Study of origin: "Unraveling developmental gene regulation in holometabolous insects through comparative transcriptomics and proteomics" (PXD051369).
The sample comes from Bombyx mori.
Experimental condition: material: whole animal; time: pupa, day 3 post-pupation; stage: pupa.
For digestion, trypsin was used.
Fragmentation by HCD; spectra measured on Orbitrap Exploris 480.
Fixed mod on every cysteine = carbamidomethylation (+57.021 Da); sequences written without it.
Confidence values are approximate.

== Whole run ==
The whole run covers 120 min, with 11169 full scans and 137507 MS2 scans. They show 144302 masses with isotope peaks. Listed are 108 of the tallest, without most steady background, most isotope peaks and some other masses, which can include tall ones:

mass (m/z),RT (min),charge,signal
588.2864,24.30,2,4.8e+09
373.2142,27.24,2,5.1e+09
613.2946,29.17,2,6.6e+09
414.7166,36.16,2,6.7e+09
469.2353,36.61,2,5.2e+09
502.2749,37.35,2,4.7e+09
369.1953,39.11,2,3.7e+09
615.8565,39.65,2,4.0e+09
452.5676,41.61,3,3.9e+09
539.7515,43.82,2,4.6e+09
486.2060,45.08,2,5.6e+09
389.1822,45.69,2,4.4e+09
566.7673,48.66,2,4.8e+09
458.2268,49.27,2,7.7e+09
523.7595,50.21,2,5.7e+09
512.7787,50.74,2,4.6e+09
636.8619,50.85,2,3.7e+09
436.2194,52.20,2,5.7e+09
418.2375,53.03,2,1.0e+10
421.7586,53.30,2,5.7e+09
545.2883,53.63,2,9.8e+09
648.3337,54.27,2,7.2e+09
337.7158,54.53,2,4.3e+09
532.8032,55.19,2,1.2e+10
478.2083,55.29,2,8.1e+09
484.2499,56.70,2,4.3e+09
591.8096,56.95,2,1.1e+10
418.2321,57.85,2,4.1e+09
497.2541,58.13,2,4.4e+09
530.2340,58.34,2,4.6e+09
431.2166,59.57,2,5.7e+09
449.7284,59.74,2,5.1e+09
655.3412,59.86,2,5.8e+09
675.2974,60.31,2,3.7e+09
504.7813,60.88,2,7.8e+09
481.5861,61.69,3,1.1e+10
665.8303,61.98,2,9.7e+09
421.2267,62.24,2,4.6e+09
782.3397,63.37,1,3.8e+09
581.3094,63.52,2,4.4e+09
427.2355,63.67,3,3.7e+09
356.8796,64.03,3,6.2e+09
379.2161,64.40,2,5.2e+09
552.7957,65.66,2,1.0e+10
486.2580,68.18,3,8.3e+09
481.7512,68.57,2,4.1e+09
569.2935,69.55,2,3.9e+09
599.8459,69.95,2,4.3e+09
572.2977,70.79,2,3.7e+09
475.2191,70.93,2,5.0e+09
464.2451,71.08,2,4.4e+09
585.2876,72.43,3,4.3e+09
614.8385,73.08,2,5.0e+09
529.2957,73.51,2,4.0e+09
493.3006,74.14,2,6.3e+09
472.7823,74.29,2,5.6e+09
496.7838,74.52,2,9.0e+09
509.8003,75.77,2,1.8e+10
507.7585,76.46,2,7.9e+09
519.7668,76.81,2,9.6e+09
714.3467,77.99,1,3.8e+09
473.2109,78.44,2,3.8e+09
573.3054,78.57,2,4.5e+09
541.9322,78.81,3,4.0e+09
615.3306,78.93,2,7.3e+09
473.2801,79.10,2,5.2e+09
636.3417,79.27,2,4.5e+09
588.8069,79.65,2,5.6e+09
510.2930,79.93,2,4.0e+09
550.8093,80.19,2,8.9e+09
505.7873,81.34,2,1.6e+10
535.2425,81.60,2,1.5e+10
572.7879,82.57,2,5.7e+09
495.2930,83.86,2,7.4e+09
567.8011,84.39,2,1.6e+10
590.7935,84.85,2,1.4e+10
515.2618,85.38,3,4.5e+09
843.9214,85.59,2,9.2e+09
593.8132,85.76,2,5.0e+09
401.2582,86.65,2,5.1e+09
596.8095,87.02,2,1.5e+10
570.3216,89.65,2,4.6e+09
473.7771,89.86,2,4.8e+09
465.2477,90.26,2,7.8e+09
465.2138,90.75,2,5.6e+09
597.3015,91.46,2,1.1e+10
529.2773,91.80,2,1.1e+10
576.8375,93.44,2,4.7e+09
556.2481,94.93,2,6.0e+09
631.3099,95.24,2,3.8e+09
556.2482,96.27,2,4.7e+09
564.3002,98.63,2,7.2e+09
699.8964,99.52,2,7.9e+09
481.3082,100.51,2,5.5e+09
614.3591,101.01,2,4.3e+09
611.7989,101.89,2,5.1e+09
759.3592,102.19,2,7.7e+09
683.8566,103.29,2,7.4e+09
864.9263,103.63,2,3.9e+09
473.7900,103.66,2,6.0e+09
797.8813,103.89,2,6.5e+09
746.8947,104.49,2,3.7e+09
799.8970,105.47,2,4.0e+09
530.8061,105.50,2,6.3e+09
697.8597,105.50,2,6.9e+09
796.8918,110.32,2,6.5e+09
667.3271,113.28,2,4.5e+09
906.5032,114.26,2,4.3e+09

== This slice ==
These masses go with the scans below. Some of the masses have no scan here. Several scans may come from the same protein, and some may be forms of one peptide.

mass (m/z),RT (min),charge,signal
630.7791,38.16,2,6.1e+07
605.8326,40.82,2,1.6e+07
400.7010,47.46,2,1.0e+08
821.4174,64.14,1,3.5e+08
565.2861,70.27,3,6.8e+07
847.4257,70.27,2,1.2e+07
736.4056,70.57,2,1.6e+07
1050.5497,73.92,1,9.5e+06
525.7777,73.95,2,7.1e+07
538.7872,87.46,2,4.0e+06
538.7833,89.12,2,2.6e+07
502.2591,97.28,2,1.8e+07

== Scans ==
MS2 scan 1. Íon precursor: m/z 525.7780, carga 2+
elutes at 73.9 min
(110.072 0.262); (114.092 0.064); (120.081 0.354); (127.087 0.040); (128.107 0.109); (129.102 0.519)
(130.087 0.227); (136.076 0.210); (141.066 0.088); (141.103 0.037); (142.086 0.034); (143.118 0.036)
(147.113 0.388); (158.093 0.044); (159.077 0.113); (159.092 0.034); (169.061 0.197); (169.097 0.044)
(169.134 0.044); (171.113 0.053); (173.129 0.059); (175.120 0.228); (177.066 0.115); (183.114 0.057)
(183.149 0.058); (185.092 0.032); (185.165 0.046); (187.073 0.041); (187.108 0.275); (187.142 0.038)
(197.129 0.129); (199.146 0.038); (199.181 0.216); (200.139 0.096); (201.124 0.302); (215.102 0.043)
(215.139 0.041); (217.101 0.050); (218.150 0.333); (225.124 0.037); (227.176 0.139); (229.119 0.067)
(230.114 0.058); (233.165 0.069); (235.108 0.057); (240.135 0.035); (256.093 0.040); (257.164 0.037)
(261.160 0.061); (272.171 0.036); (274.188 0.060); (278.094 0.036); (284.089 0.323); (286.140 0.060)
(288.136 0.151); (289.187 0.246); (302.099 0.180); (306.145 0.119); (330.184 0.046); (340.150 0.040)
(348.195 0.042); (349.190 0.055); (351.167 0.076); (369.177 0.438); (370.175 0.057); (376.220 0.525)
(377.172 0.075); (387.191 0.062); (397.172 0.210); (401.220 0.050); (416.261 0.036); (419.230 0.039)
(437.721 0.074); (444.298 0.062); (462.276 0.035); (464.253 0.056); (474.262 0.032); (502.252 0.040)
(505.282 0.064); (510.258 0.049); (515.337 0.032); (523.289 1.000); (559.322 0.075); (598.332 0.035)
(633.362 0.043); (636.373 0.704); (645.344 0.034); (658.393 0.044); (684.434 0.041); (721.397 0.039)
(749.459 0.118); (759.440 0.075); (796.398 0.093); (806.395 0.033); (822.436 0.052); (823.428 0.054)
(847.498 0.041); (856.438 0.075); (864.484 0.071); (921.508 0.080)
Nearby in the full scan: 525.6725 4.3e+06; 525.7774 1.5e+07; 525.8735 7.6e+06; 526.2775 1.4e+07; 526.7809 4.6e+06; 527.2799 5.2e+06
Best match: EGDLLFSAAK
Confidence: almost certain
Ion assignments:
  147.113 y1
  218.150 y2
  289.187 y3
  376.220 y4
  523.289 y5
  636.373 y6
  749.459 y7
  864.484 y8
  921.508 y9
  187.073 b2
  302.099 b3
  129.102 y1-H2O
  130.087 y1-NH3
  200.139 y2-H2O
  201.124 y2-NH3
  505.282 y5-H2O
  169.061 b2-H2O
  284.089 b3-H2O
  397.172 b4-H2O
  510.258 b5-H2O
  159.077 a2
  199.181 LL-CO internal
  227.176 LL internal
  229.119 DL internal
  230.114 SAA internal
  233.165 LF-CO internal
  235.108 FS internal
  261.160 LF internal
  286.140 GDL internal
  288.136 FSA-H2O internal
  306.145 FSA internal
  330.184 LFS-H2O internal
  348.195 LFS internal
  419.230 LFSA internal
  120.081 F immonium
Further peaks fit a co-eluting peptide: LNHHPFQVSIDVM[Oxidation]SDKTVDAVVR (5+, m/z 525.47): y1 175.120, y2 274.188, b4 502.252, y5 559.322, y6 658.393, y7 759.440

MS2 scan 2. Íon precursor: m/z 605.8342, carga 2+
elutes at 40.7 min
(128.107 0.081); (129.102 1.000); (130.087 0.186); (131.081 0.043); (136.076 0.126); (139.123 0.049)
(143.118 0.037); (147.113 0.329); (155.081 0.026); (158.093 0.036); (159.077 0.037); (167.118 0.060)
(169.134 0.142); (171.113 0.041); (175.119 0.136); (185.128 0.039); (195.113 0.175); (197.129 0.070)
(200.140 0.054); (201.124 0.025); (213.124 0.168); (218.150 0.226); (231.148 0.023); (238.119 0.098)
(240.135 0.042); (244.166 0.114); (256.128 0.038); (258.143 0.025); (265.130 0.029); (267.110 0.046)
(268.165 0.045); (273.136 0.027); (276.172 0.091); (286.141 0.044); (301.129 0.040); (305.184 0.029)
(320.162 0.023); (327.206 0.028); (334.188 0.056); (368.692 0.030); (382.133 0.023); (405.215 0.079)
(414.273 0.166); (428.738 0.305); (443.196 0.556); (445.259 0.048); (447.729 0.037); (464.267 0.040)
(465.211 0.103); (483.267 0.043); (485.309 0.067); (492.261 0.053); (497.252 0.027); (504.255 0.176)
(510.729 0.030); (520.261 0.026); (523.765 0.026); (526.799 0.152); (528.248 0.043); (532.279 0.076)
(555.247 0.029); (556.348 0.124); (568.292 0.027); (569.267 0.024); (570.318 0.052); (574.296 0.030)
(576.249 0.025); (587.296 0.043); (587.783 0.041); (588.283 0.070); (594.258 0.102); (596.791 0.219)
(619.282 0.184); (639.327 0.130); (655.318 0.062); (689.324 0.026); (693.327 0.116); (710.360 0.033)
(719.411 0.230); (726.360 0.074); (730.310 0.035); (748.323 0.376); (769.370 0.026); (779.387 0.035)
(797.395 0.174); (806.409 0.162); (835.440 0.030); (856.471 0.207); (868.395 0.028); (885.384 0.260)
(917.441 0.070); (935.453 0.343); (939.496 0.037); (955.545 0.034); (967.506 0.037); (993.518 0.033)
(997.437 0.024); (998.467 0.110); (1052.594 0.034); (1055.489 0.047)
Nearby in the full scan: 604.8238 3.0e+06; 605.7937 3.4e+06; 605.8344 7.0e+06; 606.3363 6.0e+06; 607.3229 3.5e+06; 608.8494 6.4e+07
Best match: no peptide assigned

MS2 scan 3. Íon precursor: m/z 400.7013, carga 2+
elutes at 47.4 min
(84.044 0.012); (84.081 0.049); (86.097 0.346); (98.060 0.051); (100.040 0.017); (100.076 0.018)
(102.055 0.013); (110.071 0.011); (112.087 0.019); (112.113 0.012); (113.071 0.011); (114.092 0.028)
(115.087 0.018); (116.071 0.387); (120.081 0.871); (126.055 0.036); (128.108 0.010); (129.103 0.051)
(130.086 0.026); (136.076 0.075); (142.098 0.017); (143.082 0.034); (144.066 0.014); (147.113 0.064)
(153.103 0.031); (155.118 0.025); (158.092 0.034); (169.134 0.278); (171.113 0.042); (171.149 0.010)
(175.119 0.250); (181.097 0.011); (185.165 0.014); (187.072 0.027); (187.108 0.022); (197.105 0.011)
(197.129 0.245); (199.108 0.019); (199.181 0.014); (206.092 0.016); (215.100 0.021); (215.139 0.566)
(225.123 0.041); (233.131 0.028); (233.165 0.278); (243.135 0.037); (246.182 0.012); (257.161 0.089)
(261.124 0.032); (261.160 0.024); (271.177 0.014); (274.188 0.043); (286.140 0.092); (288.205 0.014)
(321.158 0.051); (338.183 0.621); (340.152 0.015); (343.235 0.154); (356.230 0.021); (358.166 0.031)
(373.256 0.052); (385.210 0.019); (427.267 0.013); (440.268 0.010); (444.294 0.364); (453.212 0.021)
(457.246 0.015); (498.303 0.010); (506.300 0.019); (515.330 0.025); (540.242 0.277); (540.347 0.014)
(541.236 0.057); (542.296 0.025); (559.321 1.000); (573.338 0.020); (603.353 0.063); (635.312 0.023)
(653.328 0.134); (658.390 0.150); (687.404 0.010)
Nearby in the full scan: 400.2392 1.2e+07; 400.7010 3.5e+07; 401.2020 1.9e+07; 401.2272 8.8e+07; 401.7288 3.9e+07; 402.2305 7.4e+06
Best match: unassigned

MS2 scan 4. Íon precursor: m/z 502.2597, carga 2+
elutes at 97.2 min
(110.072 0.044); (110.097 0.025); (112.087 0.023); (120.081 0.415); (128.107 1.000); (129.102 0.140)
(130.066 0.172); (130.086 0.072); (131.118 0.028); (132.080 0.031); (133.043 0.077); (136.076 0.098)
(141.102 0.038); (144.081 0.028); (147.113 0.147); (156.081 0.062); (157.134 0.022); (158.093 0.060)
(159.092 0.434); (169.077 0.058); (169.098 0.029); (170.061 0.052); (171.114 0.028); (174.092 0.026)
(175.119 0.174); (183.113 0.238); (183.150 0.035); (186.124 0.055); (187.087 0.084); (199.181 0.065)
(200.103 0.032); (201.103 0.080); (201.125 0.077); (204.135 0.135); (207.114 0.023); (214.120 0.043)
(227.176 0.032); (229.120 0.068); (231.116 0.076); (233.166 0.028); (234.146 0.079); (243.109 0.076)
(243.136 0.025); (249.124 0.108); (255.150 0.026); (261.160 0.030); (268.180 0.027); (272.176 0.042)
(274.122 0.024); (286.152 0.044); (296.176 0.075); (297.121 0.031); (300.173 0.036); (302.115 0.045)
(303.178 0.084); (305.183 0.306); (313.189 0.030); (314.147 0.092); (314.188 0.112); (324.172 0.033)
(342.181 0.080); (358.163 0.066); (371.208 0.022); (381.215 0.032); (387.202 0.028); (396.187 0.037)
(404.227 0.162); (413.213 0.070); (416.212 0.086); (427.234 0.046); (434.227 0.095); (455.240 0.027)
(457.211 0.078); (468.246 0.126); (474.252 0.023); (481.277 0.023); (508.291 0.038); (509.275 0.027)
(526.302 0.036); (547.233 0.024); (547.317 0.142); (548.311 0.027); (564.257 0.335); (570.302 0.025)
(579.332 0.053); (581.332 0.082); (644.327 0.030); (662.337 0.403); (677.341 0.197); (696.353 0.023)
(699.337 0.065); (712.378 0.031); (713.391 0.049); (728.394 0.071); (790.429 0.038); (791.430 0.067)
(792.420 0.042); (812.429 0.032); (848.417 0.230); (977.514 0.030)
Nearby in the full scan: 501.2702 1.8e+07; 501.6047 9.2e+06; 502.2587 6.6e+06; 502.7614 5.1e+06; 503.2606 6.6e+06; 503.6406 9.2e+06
Best match: [Acetyl]-LWDLETGK
Confidence: highly likely
Ion assignments:
  147.113 y1
  204.135 y2
  305.183 y3
  434.227 y4
  662.337 y6
  848.417 y7
  342.181 b2
  457.211 b3
  699.337 b5
  129.102 y1-H2O
  130.086 y1-NH3
  186.124 y2-H2O
  416.212 y4-H2O
  644.327 y6-H2O
  324.172 b2-H2O
  128.107 a1
  314.188 a2
  358.163 DLE internal
  159.092 W immonium

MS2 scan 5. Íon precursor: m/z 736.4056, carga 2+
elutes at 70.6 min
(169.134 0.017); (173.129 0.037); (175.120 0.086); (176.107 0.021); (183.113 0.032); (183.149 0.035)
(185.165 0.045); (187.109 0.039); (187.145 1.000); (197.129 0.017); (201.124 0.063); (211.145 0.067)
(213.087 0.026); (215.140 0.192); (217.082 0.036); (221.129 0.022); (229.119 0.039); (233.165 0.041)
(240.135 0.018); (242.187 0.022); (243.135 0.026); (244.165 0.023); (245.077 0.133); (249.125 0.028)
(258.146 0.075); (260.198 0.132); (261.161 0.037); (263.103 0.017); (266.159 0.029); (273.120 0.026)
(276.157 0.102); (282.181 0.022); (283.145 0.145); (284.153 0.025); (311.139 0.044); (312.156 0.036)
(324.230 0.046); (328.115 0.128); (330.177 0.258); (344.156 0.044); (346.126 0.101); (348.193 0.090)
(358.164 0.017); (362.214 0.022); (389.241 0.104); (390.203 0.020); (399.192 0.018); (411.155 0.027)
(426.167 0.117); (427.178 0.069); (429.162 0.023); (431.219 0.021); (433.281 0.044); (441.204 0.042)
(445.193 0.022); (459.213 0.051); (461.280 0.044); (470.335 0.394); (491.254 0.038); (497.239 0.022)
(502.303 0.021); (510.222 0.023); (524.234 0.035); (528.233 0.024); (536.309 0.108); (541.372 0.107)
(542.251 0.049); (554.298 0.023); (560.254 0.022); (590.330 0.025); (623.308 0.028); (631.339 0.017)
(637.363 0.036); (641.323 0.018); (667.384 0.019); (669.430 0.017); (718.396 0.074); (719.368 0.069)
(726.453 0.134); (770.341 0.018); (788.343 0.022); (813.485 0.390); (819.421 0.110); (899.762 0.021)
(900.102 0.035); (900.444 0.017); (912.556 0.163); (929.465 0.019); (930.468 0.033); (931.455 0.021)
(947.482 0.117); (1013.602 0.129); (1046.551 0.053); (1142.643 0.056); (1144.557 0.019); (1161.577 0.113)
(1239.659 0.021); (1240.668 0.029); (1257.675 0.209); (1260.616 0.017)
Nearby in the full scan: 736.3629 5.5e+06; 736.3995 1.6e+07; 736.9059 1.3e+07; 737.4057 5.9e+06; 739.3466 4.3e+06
Best match: TIDETVSGQAPILK
Confidence: almost certain
Ion assignments:
  260.198 y2
  470.335 y4
  541.372 y5
  669.430 y6
  726.453 y7
  813.485 y8
  912.556 y9
  1013.602 y10
  1142.643 y11
  1257.675 y12
  215.140 b2
  459.213 b4
  560.254 b5
  242.187 y2-H2O
  1239.659 y12-H2O
  197.129 b2-H2O
  312.156 b3-H2O
  441.204 b4-H2O
  542.251 b5-H2O
  187.145 a2
  173.129 TV-CO internal
  183.113 TV-H2O internal
  183.149 PI-CO internal
  187.109 VS internal
  201.124 TV internal
  211.145 PI internal
  217.082 DE-CO internal
  229.119 ID internal
  245.077 DE internal
  273.120 SGQ internal
  282.181 API internal
  324.230 PIL internal
  328.115 DET-H2O internal
  344.156 SGQA internal
  346.126 DET internal
  358.164 IDE internal
  445.193 DETV internal
  1240.668 y12-H2O isotope
Further peaks fit a co-eluting peptide: YFDVQTSEVVER (2+, m/z 736.36): y1 175.120, b2 311.139, b3 426.167, y4 502.303, y5 631.339, y7 819.421, y8 947.482, y9 1046.551, y10 1161.577

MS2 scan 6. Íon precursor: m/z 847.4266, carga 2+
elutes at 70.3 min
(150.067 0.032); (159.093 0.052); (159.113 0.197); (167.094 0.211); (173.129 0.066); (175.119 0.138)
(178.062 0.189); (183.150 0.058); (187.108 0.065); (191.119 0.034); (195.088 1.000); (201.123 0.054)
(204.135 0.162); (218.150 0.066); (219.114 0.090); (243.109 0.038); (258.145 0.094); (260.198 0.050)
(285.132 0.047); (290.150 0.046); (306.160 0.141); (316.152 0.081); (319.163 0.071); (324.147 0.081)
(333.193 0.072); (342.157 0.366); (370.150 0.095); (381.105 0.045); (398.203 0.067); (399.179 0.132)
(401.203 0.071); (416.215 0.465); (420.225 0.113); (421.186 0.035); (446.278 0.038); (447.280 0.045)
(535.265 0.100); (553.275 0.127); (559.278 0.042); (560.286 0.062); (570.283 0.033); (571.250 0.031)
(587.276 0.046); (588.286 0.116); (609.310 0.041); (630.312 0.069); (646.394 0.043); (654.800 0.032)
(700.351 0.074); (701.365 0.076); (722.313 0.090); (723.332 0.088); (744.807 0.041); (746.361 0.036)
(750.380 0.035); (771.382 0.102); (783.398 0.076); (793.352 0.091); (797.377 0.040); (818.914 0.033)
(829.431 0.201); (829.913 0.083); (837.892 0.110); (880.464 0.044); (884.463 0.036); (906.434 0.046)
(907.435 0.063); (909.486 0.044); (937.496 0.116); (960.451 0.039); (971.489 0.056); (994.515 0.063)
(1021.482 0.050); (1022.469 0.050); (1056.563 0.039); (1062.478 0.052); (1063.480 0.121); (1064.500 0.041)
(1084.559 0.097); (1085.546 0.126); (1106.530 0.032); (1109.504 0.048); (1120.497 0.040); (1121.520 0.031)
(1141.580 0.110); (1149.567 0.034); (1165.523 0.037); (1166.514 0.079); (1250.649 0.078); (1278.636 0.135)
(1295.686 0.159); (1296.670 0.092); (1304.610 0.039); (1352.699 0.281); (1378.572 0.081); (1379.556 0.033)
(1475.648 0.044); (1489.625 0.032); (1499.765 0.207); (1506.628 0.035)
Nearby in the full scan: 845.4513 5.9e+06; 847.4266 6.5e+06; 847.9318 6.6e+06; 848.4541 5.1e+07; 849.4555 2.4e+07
Best match: GHFGPINSLAFHPDGK
Confidence: almost certain
Ion assignments:
  204.135 y2
  319.163 y3
  416.215 y4
  553.275 y5
  700.351 y6
  771.382 y7
  884.463 y8
  971.489 y9
  1085.546 y10
  1295.686 y12
  1352.699 y13
  1499.765 y14
  750.380 y14²⁺
  818.914 y15²⁺
  195.088 b2
  342.157 b3
  399.179 b4
  609.310 b6
  994.515 b10
  1141.580 b11
  1278.636 b12
  187.108 y2-NH3
  398.203 y4-H2O
  535.265 y5-H2O
  324.147 b3-H2O
  167.094 a2
  1250.649 a12
  173.129 SL-CO internal
  191.119 AF-CO internal
  201.123 SL internal
  219.114 AF internal

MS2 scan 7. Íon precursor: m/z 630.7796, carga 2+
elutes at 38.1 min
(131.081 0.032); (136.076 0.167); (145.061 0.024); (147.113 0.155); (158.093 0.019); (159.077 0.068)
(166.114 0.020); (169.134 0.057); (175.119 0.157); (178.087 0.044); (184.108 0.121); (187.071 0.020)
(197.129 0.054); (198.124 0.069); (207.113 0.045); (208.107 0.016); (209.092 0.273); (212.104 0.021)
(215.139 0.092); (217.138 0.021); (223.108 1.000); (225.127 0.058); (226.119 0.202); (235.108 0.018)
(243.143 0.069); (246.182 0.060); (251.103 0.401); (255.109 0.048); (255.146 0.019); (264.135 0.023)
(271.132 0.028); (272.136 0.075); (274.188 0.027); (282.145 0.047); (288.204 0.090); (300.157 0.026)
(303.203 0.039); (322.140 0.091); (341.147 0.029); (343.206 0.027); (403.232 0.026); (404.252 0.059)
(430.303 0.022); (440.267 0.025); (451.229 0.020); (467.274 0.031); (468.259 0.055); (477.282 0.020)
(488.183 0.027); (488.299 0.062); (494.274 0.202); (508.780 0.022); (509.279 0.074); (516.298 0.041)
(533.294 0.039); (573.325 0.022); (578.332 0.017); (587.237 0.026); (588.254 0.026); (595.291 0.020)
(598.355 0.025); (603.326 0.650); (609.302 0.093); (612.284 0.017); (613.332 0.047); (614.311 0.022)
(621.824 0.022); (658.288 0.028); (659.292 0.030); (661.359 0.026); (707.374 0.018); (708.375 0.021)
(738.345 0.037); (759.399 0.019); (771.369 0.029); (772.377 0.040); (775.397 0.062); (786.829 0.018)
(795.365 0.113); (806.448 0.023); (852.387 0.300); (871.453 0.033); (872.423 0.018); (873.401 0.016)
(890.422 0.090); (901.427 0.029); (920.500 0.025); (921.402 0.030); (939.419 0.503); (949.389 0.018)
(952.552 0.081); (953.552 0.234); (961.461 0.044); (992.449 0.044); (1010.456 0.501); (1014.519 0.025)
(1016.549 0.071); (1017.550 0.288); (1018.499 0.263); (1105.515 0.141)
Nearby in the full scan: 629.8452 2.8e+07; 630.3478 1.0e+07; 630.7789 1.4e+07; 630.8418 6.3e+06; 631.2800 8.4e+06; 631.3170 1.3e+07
Best match: SYASGGEDGYVR
Confidence: almost certain
Ion assignments:
  175.119 y1
  274.188 y2
  494.274 y4
  609.302 y5
  738.345 y6
  795.365 y7
  852.387 y8
  939.419 y9
  1010.456 y10
  251.103 b2
  322.140 b3
  158.093 y1-NH3
  921.402 y9-H2O
  992.449 y10-H2O
  223.108 a2
  131.081 AS-CO internal
  145.061 SG internal
  159.077 AS internal
  187.071 GE internal
  207.113 YA-CO internal
  235.108 YA internal
  136.076 Y immonium

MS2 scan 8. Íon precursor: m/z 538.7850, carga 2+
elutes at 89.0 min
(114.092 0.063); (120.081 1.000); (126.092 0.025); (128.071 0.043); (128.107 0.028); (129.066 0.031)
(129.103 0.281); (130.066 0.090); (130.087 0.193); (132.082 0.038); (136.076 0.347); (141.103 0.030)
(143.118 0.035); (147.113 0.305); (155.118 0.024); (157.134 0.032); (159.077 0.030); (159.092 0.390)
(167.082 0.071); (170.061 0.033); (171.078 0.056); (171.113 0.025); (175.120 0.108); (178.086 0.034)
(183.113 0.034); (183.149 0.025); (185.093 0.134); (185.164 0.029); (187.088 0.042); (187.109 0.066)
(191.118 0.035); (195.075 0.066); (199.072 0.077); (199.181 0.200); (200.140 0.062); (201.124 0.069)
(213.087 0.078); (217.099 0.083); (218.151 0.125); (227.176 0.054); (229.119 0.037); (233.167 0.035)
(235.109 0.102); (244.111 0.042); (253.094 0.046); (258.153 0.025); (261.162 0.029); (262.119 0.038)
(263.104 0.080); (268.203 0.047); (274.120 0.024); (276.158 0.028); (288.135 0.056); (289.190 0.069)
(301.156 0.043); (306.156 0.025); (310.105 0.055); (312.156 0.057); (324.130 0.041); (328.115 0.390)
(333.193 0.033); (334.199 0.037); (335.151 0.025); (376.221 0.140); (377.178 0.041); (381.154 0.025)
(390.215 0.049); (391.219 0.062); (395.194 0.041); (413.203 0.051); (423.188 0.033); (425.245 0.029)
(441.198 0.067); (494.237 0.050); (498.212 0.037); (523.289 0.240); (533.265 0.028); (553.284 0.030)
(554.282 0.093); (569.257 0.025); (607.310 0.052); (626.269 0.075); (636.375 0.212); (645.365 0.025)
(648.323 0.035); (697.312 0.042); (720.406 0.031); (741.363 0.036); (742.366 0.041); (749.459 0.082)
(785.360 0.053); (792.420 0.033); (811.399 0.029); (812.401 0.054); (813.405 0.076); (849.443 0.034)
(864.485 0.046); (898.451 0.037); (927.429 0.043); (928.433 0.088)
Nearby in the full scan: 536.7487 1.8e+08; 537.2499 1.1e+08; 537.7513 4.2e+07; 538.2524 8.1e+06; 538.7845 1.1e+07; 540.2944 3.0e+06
Relative to scan 1, the neutral mass is about 26.01 Da heavier. Recurring here: scan 1's y1, y2, y3, y4, y5, y6, y7 and y8. Moved by the same mass: scan 1's b2 to 213.087, b3 to 328.115.
Best match: [Delta:H(2)C(2)]-EGDLLFSAAK
Confidence: highly likely
Ion assignments:
  147.113 y1
  218.151 y2
  289.190 y3
  376.221 y4
  523.289 y5
  636.375 y6
  749.459 y7
  864.485 y8
  213.087 b2
  328.115 b3
  441.198 b4
  554.282 b5
  129.103 y1-H2O
  130.087 y1-NH3
  200.140 y2-H2O
  201.124 y2-NH3
  195.075 b2-H2O
  310.105 b3-H2O
  423.188 b4-H2O
  128.071 a1
  185.093 a2
  413.203 a4
  159.077 SA internal
  199.181 LL-CO internal
  217.099 FS-H2O internal
  227.176 LL internal
  229.119 DL internal
  233.167 LF-CO internal
  235.109 FS internal
  261.162 LF internal
  120.081 F immonium

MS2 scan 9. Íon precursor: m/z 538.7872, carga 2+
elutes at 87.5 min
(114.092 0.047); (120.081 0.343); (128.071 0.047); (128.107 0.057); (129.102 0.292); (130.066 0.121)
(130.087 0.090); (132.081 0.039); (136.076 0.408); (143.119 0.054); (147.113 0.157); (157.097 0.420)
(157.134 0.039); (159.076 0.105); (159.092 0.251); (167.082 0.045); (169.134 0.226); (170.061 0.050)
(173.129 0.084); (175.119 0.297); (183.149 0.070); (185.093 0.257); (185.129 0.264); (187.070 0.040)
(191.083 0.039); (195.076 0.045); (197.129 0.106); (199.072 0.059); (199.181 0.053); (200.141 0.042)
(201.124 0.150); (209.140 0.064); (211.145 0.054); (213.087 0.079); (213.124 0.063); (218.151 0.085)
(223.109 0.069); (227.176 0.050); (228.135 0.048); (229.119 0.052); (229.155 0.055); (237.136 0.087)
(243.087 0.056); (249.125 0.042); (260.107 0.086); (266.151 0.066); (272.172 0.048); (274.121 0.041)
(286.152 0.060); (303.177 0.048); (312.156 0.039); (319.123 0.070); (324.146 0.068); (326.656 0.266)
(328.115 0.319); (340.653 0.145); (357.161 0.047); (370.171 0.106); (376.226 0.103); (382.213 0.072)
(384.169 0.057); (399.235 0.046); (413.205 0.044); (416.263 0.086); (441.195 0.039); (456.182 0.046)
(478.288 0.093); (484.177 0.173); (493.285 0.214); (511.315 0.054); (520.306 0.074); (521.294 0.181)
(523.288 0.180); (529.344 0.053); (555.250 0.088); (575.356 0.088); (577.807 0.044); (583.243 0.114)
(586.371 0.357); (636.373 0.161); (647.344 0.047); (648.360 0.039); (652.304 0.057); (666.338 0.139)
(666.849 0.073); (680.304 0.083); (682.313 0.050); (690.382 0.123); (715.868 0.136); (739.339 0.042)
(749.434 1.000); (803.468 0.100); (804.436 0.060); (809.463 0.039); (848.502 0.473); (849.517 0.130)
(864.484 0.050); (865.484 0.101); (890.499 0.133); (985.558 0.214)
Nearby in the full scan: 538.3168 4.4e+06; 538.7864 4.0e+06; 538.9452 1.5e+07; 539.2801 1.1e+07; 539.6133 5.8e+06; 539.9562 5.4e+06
The same precursor as scan 8, but 2 min earlier. Shared peaks include scan 8's b2, b3, b4, y1, y2, y5, y6 and y8.
Best match: [Delta:H(2)C(2)]-EGDLLFSAAK
Confidence: more likely than not
Ion assignments:
  147.113 y1
  218.151 y2
  523.288 y5
  636.373 y6
  864.484 y8
  213.087 b2
  328.115 b3
  441.195 b4
  129.102 y1-H2O
  130.087 y1-NH3
  200.141 y2-H2O
  201.124 y2-NH3
  195.076 b2-H2O
  128.071 a1
  185.093 a2
  413.205 a4
  120.081 F immonium

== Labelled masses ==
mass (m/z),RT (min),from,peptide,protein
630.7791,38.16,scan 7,SYASGGEDGYVR,Eukaryotic translation initiation factor 3 subunit I (Q1HPW4)
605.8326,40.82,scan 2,unassigned,-
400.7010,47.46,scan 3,unassigned,-
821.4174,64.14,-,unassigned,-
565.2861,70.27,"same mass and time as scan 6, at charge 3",GHFGPINSLAFHPDGK,Eukaryotic translation initiation factor 3 subunit I (Q1HPW4)
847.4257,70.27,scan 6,GHFGPINSLAFHPDGK,Eukaryotic translation initiation factor 3 subunit I (Q1HPW4)
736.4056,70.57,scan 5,TIDETVSGQAPILK,Eukaryotic translation initiation factor 3 subunit I (Q1HPW4)
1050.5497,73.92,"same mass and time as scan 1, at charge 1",EGDLLFSAAK,Eukaryotic translation initiation factor 3 subunit I (Q1HPW4)
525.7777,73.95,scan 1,EGDLLFSAAK,Eukaryotic translation initiation factor 3 subunit I (Q1HPW4)
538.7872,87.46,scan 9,[Delta:H(2)C(2)]-EGDLLFSAAK (uncertain),"Eukaryotic translation initiation factor 3 subunit I (Q1HPW4), if the peptide is right"
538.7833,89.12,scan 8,[Delta:H(2)C(2)]-EGDLLFSAAK,Eukaryotic translation initiation factor 3 subunit I (Q1HPW4)
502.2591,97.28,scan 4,[Acetyl]-LWDLETGK,Eukaryotic translation initiation factor 3 subunit I (Q1HPW4)

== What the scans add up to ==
- Scans 1, 4, 5, 6, 7 and 8: 5 peptides of Eukaryotic translation initiation factor 3 subunit I (Q1HPW4). These scans cover residues 21-30, 78-85, 129-142 and 284-311 of its 329 residues. Scan 9 may belong here too.